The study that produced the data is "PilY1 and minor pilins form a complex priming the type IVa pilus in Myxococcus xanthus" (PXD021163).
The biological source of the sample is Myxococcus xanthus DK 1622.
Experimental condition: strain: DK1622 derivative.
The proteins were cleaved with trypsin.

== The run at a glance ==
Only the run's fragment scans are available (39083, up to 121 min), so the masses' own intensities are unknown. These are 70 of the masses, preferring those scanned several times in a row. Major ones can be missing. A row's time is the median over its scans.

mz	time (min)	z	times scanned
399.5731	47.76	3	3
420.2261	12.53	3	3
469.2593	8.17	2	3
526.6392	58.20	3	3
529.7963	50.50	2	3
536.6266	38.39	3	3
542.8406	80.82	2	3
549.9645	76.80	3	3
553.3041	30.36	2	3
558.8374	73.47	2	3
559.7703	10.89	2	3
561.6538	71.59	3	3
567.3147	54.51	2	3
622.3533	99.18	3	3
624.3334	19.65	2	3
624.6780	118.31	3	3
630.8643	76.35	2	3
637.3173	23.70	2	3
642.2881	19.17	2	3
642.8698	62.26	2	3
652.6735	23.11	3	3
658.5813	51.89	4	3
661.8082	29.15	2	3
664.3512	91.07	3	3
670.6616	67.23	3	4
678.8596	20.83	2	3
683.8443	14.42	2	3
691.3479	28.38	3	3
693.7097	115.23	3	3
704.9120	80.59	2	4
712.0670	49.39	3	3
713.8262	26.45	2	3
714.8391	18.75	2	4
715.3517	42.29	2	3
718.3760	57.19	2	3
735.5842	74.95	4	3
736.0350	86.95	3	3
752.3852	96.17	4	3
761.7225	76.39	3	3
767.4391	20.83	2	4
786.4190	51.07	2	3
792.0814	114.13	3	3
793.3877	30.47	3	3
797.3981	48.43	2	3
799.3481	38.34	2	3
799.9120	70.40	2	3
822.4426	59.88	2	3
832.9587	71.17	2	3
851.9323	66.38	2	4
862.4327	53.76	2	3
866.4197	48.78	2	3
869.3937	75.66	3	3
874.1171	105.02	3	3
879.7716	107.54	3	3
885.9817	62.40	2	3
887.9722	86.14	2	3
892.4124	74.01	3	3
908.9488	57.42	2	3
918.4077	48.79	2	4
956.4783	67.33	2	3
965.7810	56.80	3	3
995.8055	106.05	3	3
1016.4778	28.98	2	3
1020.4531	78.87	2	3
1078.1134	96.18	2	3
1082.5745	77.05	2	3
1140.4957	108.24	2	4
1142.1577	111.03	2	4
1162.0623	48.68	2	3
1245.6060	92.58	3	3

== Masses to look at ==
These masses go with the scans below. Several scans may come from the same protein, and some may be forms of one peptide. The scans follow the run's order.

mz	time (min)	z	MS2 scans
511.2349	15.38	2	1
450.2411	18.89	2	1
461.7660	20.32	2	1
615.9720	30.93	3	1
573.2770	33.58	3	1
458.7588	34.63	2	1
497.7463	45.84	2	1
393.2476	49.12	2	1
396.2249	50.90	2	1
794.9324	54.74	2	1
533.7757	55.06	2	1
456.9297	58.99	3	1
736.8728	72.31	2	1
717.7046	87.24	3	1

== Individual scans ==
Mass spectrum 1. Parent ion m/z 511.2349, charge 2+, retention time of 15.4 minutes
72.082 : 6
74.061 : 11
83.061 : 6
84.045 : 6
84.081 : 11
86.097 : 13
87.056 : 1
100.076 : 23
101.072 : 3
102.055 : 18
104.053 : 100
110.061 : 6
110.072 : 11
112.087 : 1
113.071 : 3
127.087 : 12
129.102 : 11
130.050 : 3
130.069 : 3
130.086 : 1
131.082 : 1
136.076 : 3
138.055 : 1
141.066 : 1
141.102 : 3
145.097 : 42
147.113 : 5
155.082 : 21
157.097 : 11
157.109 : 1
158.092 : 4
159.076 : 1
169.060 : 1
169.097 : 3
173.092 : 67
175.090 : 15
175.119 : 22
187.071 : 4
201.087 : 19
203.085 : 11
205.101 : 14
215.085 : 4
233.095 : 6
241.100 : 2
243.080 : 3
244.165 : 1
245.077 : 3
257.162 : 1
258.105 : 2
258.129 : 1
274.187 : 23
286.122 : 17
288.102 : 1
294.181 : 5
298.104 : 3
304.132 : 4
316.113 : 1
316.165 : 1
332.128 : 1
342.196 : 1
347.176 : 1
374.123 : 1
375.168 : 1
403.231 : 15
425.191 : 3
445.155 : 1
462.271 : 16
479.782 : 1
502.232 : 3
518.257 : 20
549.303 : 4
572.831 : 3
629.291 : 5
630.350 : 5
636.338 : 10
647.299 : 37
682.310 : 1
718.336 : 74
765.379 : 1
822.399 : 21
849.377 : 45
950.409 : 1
Candidate peptides:
1. ATMAEDEVR (0.99)
Labelled peaks: 72.082 immonium V | 74.061 immonium T | 84.045 immonium E-H2O | 102.055 immonium E | 104.053 immonium M | 112.087 immonium R-NH3 | 145.097 a2 | 155.082 b2-H2O | 157.109 y1-H2O | 158.092 y1-NH3 | 173.092 b2 | 175.090 internal MA-CO | 175.119 y1 | 203.085 internal MA | 205.101 internal TM-CO | 215.085 internal TM-H2O | 233.095 internal TM | 245.077 internal ED | 257.162 y2-NH3 | 274.187 y2 | 286.122 b3-H2O | 298.104 internal AED-H2O | 304.132 b3 | 316.113 internal AED | 332.128 internal MAE | 347.176 a4 | 375.168 b4 | 403.231 y3 | 425.191 y7++ | 445.155 internal AEDE | 502.232 parent-H2O++ | 518.257 y4 | 629.291 y5-H2O | 647.299 y5 | 718.336 y6 | 849.377 y7
Likely interfering peptide: AEGESSPAFK (2+), giving 147.113 y1 | 201.087 b2 | 294.181 y2 | 462.271 y4 | 549.303 y5 | 636.338 y6 | 765.379 y7 | 822.399 y8

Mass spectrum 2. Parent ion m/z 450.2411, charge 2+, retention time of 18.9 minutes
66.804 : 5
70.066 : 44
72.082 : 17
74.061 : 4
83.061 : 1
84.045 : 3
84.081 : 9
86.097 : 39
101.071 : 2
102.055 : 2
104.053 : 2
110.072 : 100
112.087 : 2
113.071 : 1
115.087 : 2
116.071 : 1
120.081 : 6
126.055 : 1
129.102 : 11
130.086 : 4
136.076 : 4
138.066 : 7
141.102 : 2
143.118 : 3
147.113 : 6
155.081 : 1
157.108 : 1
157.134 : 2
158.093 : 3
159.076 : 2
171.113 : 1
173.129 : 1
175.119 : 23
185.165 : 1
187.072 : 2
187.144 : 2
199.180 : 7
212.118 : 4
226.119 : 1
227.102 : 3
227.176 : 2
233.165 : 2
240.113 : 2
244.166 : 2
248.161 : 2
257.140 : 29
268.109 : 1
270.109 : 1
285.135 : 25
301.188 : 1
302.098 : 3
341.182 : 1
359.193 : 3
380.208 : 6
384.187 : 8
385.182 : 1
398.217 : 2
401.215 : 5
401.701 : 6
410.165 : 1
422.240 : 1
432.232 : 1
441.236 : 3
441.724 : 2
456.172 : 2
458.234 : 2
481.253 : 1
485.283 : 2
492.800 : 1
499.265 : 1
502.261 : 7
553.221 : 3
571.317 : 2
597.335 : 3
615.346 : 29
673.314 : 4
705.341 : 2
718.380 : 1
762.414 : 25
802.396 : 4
Candidate peptides:
1. HFLTPER (0.99)
Labelled peaks: 70.066 immonium P | 74.061 immonium T | 84.045 immonium E-H2O | 86.097 immonium L/I | 102.055 immonium E | 110.072 immonium H | 112.087 immonium R-NH3 | 120.081 immonium F | 157.108 y1-H2O | 158.093 y1-NH3 | 175.119 y1 | 227.102 internal PE | 257.140 a2 | 285.135 b2 | 380.208 b3-H2O | 384.187 y3-NH3 | 398.217 b3 | 401.215 y3 | 441.236 parent-H2O++ | 441.724 parent-NH3++ | 481.253 b4-H2O | 499.265 b4 | 502.261 y4 | 597.335 y5-H2O | 615.346 y5 | 762.414 y6

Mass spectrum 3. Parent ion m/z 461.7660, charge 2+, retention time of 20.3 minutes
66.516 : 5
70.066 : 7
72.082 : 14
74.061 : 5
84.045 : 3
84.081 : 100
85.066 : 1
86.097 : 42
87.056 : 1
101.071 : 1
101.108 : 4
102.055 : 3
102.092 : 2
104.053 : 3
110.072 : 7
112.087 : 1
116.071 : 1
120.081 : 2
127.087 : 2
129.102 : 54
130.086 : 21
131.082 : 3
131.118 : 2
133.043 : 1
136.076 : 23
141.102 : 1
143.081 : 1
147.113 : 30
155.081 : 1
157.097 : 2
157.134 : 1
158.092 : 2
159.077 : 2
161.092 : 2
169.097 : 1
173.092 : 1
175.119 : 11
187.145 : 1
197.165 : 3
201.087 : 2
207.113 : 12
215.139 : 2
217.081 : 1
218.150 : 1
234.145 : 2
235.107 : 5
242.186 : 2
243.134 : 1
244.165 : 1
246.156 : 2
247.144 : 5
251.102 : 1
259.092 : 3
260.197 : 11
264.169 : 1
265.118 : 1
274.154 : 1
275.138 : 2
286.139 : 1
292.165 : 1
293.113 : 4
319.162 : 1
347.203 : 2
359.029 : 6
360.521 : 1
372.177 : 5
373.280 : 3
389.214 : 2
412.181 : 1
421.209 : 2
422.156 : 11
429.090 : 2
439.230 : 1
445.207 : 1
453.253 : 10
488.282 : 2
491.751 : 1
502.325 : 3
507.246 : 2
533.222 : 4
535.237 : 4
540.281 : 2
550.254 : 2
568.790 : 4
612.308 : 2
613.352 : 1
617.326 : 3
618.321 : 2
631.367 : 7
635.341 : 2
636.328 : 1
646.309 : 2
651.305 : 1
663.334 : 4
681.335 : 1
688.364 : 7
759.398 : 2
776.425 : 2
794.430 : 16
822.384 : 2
Candidate peptides:
1. KYEEILK (0.99)
Labelled peaks: 84.045 immonium E-H2O | 84.081 immonium K-NH3 | 86.097 immonium L/I | 101.108 a1 | 102.055 immonium E | 129.102 y1-H2O | 130.086 y1-NH3 | 136.076 immonium Y | 147.113 y1 | 242.186 y2-H2O | 260.197 y2 | 264.169 a2 | 274.154 b2-H2O | 275.138 b2-NH3 | 292.165 b2 | 372.177 internal EEI | 373.280 y3 | 421.209 b3 | 422.156 internal YEE | 453.253 parent-NH3++ | 502.325 y4 | 533.222 b4-NH3 | 535.237 internal YEEI | 550.254 b4 | 613.352 y5-H2O | 631.367 y5 | 635.341 a5 | 646.309 b5-NH3 | 663.334 b5 | 759.398 b6-NH3 | 776.425 b6 | 794.430 y6

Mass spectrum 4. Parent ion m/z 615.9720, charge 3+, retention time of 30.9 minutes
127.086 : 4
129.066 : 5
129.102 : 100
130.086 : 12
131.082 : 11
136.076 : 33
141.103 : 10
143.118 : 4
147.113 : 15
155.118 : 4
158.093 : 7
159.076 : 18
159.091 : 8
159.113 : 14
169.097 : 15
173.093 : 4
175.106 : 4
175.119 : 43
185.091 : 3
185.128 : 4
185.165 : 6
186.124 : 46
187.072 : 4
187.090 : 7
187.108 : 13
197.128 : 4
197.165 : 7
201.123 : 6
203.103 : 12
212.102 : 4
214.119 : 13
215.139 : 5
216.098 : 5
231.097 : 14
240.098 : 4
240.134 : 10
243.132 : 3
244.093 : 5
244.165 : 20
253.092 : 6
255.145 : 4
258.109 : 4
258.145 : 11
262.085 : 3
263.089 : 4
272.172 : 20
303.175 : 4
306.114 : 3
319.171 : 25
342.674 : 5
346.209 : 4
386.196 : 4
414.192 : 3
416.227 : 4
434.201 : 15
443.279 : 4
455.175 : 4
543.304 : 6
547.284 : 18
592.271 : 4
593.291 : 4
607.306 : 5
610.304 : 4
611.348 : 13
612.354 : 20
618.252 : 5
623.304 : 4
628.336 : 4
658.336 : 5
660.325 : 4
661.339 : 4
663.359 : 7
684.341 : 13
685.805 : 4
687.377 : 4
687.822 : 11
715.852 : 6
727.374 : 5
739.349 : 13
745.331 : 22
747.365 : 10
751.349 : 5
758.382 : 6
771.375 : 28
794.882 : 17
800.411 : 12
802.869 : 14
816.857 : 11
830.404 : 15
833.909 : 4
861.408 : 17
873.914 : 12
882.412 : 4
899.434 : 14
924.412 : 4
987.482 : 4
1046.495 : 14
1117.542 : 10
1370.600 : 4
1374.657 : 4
Candidate peptides:
1. KITEEGAAFQSHLDGSR (0.99)
Labelled peaks: 158.093 y1-NH3 | 175.119 y1 | 240.098 internal EGA-H2O | 258.109 internal EGA | 319.171 y3 | 342.674 y6++ | 386.196 y7++ | 434.201 y4 | 547.284 y5 | 610.304 parent-NH3+++ | 623.304 y12++ | 658.336 b6 | 684.341 y6 | 687.822 y13++ | 771.375 y7 | 800.411 b8 | 802.869 y15++ | 882.412 y8-NH3 | 899.434 y8 | 1046.495 y9 | 1117.542 y10 | 1374.657 y13

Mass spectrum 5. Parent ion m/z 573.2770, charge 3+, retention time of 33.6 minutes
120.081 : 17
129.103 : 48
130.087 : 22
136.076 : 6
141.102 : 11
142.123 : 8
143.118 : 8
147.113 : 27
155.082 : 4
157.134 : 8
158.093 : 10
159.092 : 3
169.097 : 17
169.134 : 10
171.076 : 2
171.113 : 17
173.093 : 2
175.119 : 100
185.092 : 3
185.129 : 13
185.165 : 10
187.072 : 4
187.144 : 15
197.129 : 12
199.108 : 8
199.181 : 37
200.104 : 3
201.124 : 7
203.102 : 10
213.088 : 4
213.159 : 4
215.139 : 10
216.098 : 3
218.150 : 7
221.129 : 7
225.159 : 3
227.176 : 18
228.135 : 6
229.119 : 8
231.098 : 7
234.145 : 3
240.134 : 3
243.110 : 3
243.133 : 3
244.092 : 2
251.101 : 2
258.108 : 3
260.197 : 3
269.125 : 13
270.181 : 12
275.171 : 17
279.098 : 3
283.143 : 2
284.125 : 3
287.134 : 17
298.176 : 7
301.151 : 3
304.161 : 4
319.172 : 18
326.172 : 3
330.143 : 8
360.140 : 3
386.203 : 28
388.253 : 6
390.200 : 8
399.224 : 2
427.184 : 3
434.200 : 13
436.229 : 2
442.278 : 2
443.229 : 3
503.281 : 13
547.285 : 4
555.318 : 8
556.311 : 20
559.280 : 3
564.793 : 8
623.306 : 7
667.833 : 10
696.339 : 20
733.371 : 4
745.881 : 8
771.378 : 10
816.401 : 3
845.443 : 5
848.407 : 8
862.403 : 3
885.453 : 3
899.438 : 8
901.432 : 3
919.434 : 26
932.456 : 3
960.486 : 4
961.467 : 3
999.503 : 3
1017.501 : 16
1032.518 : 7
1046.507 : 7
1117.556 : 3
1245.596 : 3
Compared with scan 4, the neutral mass is about 128.09 Da lighter. Recurring here: that scan's y3, y4, y5, y7, y8, y9, y10 and y12++.
Candidate peptides:
1. ITEEGAAFQSHLDGSR (0.99)
Labelled peaks: 120.081 immonium F | 158.093 y1-NH3 | 175.119 y1 | 187.144 a2 | 197.129 b2-H2O | 200.104 internal GAA | 215.139 b2 | 258.108 internal EGA | 319.172 y3 | 326.172 b3-H2O | 360.140 internal TEE | 434.200 y4 | 547.285 y5 | 559.280 y10++ | 623.306 y12++ | 771.378 y7 | 899.438 y8 | 1046.507 y9 | 1117.556 y10 | 1245.596 y12

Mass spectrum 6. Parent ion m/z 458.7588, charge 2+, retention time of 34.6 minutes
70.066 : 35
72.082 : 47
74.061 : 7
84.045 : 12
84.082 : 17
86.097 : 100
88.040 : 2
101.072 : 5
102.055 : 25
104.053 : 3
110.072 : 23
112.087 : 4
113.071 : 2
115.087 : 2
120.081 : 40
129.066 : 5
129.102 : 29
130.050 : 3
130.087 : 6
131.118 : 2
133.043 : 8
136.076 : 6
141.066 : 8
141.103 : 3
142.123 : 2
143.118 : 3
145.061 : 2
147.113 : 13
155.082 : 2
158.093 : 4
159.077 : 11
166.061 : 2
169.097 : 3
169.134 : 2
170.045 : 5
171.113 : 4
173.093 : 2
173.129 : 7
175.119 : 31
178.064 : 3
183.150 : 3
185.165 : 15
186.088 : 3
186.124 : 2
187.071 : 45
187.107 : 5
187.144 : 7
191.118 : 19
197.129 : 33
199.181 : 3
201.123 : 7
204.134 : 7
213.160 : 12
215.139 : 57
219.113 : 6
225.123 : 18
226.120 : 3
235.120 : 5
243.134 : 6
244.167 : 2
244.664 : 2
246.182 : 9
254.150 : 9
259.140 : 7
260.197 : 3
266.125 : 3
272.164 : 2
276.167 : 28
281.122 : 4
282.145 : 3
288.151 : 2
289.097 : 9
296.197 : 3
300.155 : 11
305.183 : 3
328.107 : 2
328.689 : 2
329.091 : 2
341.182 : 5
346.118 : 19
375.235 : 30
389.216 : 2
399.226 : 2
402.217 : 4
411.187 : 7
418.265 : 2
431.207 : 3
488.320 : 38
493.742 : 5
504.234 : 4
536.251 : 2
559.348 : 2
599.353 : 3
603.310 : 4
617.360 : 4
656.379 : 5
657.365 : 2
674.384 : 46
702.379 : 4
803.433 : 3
Candidate peptides:
1. ELGELVTR (0.99)
Labelled peaks: 72.082 immonium V | 74.061 immonium T | 84.045 immonium E-H2O | 86.097 immonium L/I | 102.055 a1 | 112.087 immonium R-NH3 | 143.118 internal LG-CO | 158.093 y1-NH3 | 159.077 internal GE-CO | 171.113 internal LG | 173.129 internal VT-CO | 175.119 y1 | 185.165 internal LV-CO | 187.071 internal GE | 201.123 internal VT | 213.160 internal LV | 215.139 a2 | 225.123 b2-H2O | 243.134 b2 | 244.664 y4++ | 259.140 y2-NH3 | 272.164 a3 | 276.167 y2 | 282.145 b3-H2O | 300.155 b3 | 328.689 y6-H2O++ | 375.235 y3 | 399.226 internal GELV | 411.187 b4-H2O | 488.320 y4 | 599.353 y5-H2O | 617.360 y5 | 656.379 y6-H2O | 674.384 y6

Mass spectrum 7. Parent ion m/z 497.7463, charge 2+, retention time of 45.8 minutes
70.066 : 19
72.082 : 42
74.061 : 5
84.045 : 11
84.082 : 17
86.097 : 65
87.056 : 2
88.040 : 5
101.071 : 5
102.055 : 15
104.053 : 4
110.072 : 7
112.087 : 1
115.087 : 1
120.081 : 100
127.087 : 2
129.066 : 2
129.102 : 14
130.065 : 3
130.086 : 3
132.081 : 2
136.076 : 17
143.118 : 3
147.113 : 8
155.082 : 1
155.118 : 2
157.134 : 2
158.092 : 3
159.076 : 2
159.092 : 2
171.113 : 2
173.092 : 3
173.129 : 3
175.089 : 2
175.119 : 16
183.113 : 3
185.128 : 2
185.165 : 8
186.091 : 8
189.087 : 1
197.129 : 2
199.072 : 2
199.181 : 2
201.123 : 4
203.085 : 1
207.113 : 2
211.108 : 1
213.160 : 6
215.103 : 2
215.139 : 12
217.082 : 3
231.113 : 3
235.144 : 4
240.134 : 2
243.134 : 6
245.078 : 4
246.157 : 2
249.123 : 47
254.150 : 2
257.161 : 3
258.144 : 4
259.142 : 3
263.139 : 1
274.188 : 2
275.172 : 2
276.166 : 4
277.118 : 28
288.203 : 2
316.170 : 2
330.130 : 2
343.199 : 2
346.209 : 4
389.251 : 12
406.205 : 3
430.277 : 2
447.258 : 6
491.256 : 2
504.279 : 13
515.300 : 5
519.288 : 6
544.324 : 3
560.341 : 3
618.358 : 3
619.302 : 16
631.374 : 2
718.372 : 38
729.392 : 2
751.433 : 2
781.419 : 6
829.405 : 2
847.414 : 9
Candidate peptides:
1. FEVDDLTR (0.99)
Labelled peaks: 72.082 immonium V | 74.061 immonium T | 84.045 immonium E-H2O | 86.097 immonium L/I | 88.040 immonium D | 102.055 immonium E | 112.087 immonium R-NH3 | 120.081 immonium F | 158.092 y1-NH3 | 175.119 y1 | 197.129 internal LT-H2O | 215.103 internal VD | 215.139 internal LT | 249.123 a2 | 259.142 y2-NH3 | 276.166 y2 | 277.118 b2 | 330.130 internal VDD | 389.251 y3 | 504.279 y4 | 619.302 y5 | 718.372 y6 | 829.405 y7-H2O | 847.414 y7
Likely interfering peptide: KAMLAVDEALTAQK (3+), giving 147.113 y1 | 275.172 y2 | 346.209 y3 | 447.258 y4 | 515.300 b5 | 560.341 y5 | 631.374 y6 | 729.392 b7

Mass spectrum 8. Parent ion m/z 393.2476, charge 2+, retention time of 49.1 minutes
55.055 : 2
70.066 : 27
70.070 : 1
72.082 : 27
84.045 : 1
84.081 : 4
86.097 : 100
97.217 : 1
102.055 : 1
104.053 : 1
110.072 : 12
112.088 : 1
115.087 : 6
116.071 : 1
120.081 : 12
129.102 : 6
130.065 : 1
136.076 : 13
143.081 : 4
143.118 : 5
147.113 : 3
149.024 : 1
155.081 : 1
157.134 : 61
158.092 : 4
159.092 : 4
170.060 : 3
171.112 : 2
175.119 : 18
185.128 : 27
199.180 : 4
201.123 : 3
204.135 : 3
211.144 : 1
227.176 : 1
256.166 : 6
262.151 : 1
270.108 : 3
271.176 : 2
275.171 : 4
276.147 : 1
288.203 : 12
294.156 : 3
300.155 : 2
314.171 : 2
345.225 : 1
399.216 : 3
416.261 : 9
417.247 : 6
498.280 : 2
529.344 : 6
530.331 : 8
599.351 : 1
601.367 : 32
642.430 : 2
Candidate peptides:
1. ALALELR (0.99)
Labelled peaks: 84.045 immonium E-H2O | 86.097 immonium L/I | 102.055 immonium E | 112.088 immonium R-NH3 | 157.134 a2 | 158.092 y1-NH3 | 175.119 y1 | 185.128 b2 | 256.166 b3 | 271.176 y2-NH3 | 288.203 y2 | 314.171 internal ALE | 417.247 y3 | 530.331 y4 | 601.367 y5
Likely interfering peptide: AALLAGLR (2+), giving 143.081 b2 | 345.225 y3 | 416.261 y4 | 529.344 y5 | 642.430 y6

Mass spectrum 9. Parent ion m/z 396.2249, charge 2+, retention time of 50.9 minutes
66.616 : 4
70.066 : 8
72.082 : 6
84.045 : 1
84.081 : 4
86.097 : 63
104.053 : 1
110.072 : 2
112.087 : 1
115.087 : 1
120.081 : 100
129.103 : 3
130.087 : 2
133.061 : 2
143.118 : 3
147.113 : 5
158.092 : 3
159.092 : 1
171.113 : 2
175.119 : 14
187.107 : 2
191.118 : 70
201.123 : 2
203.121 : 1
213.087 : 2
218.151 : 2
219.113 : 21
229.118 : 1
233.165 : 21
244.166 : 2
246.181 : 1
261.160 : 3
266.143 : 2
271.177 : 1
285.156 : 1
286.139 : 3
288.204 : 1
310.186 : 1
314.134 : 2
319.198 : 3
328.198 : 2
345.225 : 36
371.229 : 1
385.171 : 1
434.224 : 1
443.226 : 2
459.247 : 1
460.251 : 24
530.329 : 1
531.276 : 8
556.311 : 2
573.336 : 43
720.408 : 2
Candidate peptides:
1. AFLDGLR (0.80)
2. AFIDGLR (0.15)
These differ only by I and L, which have the same mass.
Labelled peaks, taking the likeliest candidate: 86.097 immonium L/I | 112.087 immonium R-NH3 | 120.081 immonium F | 143.118 internal GL-CO | 158.092 y1-NH3 | 171.113 internal GL | 175.119 y1 | 191.118 a2 | 201.123 internal LD-CO | 219.113 b2 | 229.118 internal LD | 233.165 internal FL-CO | 261.160 internal FL | 271.177 y2-NH3 | 286.139 internal LDG | 288.204 y2 | 328.198 y3-NH3 | 345.225 y3 | 443.226 y4-NH3 | 460.251 y4 | 556.311 y5-NH3 | 573.336 y5 | 720.408 y6

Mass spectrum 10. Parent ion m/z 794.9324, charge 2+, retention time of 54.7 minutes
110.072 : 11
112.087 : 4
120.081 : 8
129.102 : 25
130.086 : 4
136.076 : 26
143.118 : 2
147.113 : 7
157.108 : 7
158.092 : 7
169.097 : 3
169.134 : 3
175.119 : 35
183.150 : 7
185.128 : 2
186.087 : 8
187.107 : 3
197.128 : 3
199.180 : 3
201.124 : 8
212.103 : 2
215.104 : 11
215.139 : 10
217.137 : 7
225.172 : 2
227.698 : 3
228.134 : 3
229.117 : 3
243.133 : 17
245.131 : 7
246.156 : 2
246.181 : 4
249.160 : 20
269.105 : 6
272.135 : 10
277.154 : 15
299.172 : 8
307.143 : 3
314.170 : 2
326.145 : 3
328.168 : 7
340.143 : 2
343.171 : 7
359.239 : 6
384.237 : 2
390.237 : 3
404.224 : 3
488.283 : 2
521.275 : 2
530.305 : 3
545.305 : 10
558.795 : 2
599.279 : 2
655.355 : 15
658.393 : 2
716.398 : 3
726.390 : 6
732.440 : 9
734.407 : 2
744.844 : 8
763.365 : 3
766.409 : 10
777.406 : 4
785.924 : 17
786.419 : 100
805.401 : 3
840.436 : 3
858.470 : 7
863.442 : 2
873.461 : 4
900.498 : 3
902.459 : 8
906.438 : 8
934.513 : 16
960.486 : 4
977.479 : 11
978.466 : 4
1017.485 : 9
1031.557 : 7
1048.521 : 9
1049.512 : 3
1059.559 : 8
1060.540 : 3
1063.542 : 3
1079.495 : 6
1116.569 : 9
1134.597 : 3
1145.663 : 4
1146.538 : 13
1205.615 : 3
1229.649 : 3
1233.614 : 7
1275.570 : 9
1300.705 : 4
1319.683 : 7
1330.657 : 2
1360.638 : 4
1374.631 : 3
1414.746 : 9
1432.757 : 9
Candidate peptides:
1. RINAAEAFSVGLANR (0.99)
Labelled peaks: 112.087 immonium R-NH3 | 120.081 immonium F | 157.108 y1-H2O | 158.092 y1-NH3 | 175.119 y1 | 272.135 y2-NH3 | 299.172 internal INA | 343.171 y3-NH3 | 384.237 b3 | 521.275 b10-H2O++ | 530.305 y5 | 558.795 b11++ | 655.355 b6 | 716.398 y7 | 726.390 b7 | 785.924 parent-H2O++ | 786.419 parent-NH3++ | 873.461 b8 | 934.513 y9 | 960.486 b9 | 1059.559 b10 | 1063.542 y10 | 1116.569 b11 | 1134.597 y11 | 1205.615 y12 | 1229.649 b12 | 1300.705 b13 | 1319.683 y13 | 1414.746 b14 | 1432.757 y14
Likely interfering peptide: LELGQAATTWNASAR (2+), giving 243.133 b2 | 246.156 y2 | 404.224 y4 | 805.401 y7 | 906.438 y8 | 977.479 y9 | 1048.521 y10

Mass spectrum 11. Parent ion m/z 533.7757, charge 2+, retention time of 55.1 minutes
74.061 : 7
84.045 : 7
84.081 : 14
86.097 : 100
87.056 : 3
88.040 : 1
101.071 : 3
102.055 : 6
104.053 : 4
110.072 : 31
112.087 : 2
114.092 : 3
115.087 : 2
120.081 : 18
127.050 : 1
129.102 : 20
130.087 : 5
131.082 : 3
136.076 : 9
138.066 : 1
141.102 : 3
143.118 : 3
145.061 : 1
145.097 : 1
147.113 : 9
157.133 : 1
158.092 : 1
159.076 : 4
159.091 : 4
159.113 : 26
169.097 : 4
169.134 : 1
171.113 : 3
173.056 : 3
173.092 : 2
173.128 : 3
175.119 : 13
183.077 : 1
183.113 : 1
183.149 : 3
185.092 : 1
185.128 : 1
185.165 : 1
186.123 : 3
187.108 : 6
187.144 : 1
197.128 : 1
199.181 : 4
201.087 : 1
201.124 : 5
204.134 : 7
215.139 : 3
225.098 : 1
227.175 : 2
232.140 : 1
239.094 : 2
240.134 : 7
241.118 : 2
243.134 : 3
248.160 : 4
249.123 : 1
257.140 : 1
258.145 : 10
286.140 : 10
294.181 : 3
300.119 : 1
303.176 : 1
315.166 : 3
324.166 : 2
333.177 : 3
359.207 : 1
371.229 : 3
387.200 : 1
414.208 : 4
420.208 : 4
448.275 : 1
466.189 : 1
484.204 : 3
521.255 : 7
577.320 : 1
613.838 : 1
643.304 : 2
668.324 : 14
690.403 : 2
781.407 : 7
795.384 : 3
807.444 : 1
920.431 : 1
Candidate peptides:
1. N[+0.9840]GLLFTSEGK (0.98)
Labelled peaks: 74.061 immonium T | 84.045 immonium E-H2O | 84.081 immonium K-NH3 | 86.097 immonium L/I | 88.040 a1 | 102.055 immonium E | 120.081 immonium F | 129.102 y1-H2O | 130.087 y1-NH3 | 143.118 internal GL-CO | 145.061 a2 | 147.113 y1 | 171.113 internal GL | 173.056 b2 | 186.123 y2-H2O | 187.108 y2-NH3 | 199.181 internal LL-CO | 204.134 y2 | 227.175 internal LL | 249.123 internal FT | 258.145 a3 | 286.140 b3 | 315.166 y3-H2O | 333.177 y3 | 420.208 y4 | 521.255 y5 | 668.324 y6 | 781.407 y7 | 920.431 b9

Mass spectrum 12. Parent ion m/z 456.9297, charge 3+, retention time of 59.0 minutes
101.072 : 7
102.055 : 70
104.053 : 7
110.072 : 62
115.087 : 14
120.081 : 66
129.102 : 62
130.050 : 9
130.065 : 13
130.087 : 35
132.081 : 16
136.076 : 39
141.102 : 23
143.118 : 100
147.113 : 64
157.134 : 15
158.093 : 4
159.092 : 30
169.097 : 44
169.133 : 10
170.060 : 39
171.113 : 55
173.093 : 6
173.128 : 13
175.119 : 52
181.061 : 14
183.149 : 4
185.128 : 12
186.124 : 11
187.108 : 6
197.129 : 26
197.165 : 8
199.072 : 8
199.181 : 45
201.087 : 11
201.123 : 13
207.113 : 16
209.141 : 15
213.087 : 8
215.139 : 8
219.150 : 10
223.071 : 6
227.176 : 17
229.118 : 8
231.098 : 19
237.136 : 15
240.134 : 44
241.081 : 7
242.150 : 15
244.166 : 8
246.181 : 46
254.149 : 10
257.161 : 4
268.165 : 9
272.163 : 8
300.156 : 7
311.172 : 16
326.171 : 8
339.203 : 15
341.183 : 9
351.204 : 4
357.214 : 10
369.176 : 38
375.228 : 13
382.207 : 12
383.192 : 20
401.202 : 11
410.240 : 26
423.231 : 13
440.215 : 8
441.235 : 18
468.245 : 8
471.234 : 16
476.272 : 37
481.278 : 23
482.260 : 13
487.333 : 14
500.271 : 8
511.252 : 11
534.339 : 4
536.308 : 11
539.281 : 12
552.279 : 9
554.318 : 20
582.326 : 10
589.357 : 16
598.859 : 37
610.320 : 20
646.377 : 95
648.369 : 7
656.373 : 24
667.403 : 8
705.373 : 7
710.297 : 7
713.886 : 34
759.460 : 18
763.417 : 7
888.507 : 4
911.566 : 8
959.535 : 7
Candidate peptides:
1. VAAPAAELGLTEVK (0.99)
Labelled peaks: 102.055 immonium E | 129.102 y1-H2O | 130.087 y1-NH3 | 143.118 a2 | 147.113 y1 | 171.113 b2 | 240.134 internal AAP | 242.150 b3 | 246.181 y2 | 254.149 internal GLT-H2O | 272.163 internal GLT | 300.156 internal ELG | 311.172 internal AAPA | 339.203 b4 | 357.214 y3-H2O | 369.176 internal PAAE | 375.228 y3 | 401.202 internal GLTE | 410.240 b5 | 476.272 y4 | 481.278 b6 | 482.260 internal PAAEL | 539.281 internal PAAELG | 582.326 a7 | 589.357 y5 | 610.320 b7 | 646.377 y6 | 759.460 y7 | 888.507 y8 | 959.535 y9

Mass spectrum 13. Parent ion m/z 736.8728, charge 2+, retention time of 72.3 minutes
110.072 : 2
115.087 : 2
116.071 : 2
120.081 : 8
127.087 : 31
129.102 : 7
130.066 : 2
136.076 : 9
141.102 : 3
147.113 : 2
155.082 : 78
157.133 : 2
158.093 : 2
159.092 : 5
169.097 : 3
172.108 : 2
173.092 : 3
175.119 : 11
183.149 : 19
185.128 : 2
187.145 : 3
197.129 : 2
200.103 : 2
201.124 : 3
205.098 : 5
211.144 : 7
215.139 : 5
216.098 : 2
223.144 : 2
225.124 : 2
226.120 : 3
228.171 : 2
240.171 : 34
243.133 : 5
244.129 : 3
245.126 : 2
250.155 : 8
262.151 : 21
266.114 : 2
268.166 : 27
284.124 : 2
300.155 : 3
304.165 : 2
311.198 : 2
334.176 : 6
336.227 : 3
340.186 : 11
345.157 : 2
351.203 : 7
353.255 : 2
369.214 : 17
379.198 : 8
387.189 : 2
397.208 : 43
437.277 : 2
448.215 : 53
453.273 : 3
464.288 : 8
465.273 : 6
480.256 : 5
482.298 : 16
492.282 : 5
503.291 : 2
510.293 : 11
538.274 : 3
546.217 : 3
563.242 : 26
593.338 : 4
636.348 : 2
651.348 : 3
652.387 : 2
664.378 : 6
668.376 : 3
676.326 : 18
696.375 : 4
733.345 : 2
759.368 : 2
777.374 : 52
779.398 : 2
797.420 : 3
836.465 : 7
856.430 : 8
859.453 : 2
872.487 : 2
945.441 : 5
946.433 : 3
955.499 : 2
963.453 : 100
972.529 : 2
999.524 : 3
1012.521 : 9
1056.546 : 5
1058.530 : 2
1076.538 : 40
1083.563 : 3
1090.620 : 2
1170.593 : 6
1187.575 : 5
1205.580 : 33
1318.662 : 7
Candidate peptides:
1. GPIEIWTIDGESR (0.99)
Labelled peaks: 127.087 a2 | 155.082 b2 | 158.093 y1-NH3 | 159.092 immonium W | 175.119 y1 | 183.149 internal PI-CO | 187.145 internal TI-CO | 197.129 internal TI-H2O | 211.144 internal PI | 215.139 internal TI | 225.124 internal IE-H2O | 240.171 a3 | 243.133 internal IE | 245.126 y2-NH3 | 250.155 b3-H2O | 262.151 y2 | 268.166 b3 | 340.186 internal PIE | 369.214 a4 | 379.198 b4-H2O | 387.189 internal TIDG | 397.208 b4 | 448.215 y4 | 453.273 internal PIEI | 482.298 a5 | 492.282 b5-H2O | 510.293 b5 | 546.217 y5-NH3 | 563.242 y5 | 668.376 a6 | 676.326 y6 | 696.375 b6 | 759.368 y7-H2O | 777.374 y7 | 797.420 b7 | 945.441 y8-H2O | 946.433 y8-NH3 | 963.453 y8 | 1058.530 y9-H2O | 1076.538 y9 | 1187.575 y10-H2O | 1205.580 y10 | 1318.662 y11

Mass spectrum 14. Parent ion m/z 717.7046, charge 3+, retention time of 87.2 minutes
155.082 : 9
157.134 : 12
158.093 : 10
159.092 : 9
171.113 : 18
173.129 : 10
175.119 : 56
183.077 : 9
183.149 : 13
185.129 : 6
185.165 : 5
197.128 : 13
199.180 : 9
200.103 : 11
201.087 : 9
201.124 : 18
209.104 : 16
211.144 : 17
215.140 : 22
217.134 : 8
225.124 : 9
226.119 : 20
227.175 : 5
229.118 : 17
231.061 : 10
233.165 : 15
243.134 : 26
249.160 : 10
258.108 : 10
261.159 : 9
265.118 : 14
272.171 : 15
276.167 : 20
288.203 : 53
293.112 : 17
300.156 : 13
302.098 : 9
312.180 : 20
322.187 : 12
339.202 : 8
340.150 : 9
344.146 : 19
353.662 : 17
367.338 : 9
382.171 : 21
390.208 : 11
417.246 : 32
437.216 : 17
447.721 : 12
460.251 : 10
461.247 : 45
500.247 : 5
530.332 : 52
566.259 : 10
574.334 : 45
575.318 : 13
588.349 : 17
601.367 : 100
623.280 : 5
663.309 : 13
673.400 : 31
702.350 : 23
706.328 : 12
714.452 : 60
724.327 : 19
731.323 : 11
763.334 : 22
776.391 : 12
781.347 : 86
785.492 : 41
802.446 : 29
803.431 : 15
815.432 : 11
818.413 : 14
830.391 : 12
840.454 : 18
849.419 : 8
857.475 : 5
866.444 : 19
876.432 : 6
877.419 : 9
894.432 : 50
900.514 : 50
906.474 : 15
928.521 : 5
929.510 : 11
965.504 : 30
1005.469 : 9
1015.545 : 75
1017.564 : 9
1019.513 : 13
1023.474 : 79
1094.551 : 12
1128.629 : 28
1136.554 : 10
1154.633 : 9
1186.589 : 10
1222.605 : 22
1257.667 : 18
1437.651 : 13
Compared with scan 8, the neutral mass is about 1365.61 Da heavier. Shared peaks include that scan's y1, y2, y3, y4 and y5.
Candidate peptides:
1. HAIDEGTGLELDDALALELR (0.99)
Labelled peaks: 157.134 internal AI-CO | 158.093 y1-NH3 | 171.113 internal GL | 175.119 y1 | 185.129 internal AI | 201.124 internal ID-CO | 209.104 b2 | 215.140 internal LE-CO | 225.124 internal LE-H2O | 229.118 internal ID | 231.061 internal DD | 243.134 internal LE | 288.203 y2 | 300.156 internal AID | 302.098 internal DEG | 322.187 b3 | 344.146 internal LDD | 353.662 b7-H2O++ | 382.171 b8-H2O++ | 417.246 y3 | 437.216 b4 | 447.721 b9++ | 530.332 y4 | 566.259 b5 | 601.367 y5 | 623.280 b6 | 714.452 y6 | 724.327 b7 | 763.334 b8-H2O | 781.347 b8 | 785.492 y7 | 894.432 b9 | 900.514 y8 | 1005.469 b10-H2O | 1015.545 y9 | 1023.474 b10 | 1128.629 y10 | 1136.554 b11 | 1257.667 y11 | 1437.651 b14

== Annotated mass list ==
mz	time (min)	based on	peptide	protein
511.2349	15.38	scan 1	ATMAEDEVR	Enoyl-CoA hydratase (A0A7Y4HFJ1)
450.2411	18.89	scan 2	HFLTPER	tgt
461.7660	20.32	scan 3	KYEEILK	Enoyl-CoA hydratase (A0A7Y4HFJ1)
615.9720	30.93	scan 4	KITEEGAAFQSHLDGSR	tgt
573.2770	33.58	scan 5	ITEEGAAFQSHLDGSR	tgt
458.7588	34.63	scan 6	ELGELVTR	Enoyl-CoA hydratase (A0A7Y4HFJ1)
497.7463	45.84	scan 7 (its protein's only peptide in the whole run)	FEVDDLTR	DUF4440 domain-containing protein (Q1D5N8) (rests on one peptide)
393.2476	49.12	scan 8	ALALELR	Enoyl-CoA hydratase (A0A7Y4HFJ1)
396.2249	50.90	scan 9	AFLDGLR (I or L uncertain)	Enoyl-CoA hydratase (A0A7Y4HFJ1)
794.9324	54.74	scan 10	RINAAEAFSVGLANR	Enoyl-CoA hydratase (A0A7Y4HFJ1)
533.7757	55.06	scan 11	N[+0.9840]GLLFTSEGK	tgt
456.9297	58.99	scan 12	VAAPAAELGLTEVK	Enoyl-CoA hydratase (A0A7Y4HFJ1)
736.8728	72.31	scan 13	GPIEIWTIDGESR	Enoyl-CoA hydratase (A0A7Y4HFJ1)
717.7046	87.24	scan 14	HAIDEGTGLELDDALALELR	Enoyl-CoA hydratase (A0A7Y4HFJ1)

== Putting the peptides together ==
- Scans 1, 3, 6, 8, 9, 10, 12, 13 and 14: 9 peptides of Enoyl-CoA hydratase (HNV28_13080, A0A7Y4HFJ1). These scans cover residues 10-22, 33-40, 70-85, 121-134, 165-179 and 210-236 of its 258 residues.
- Scans 2, 4, 5 and 11: 4 peptides of Queuine tRNA-ribosyltransferase (tgt, Q1D3B4). These scans cover residues 107-130 and 276-285 of its 378 residues.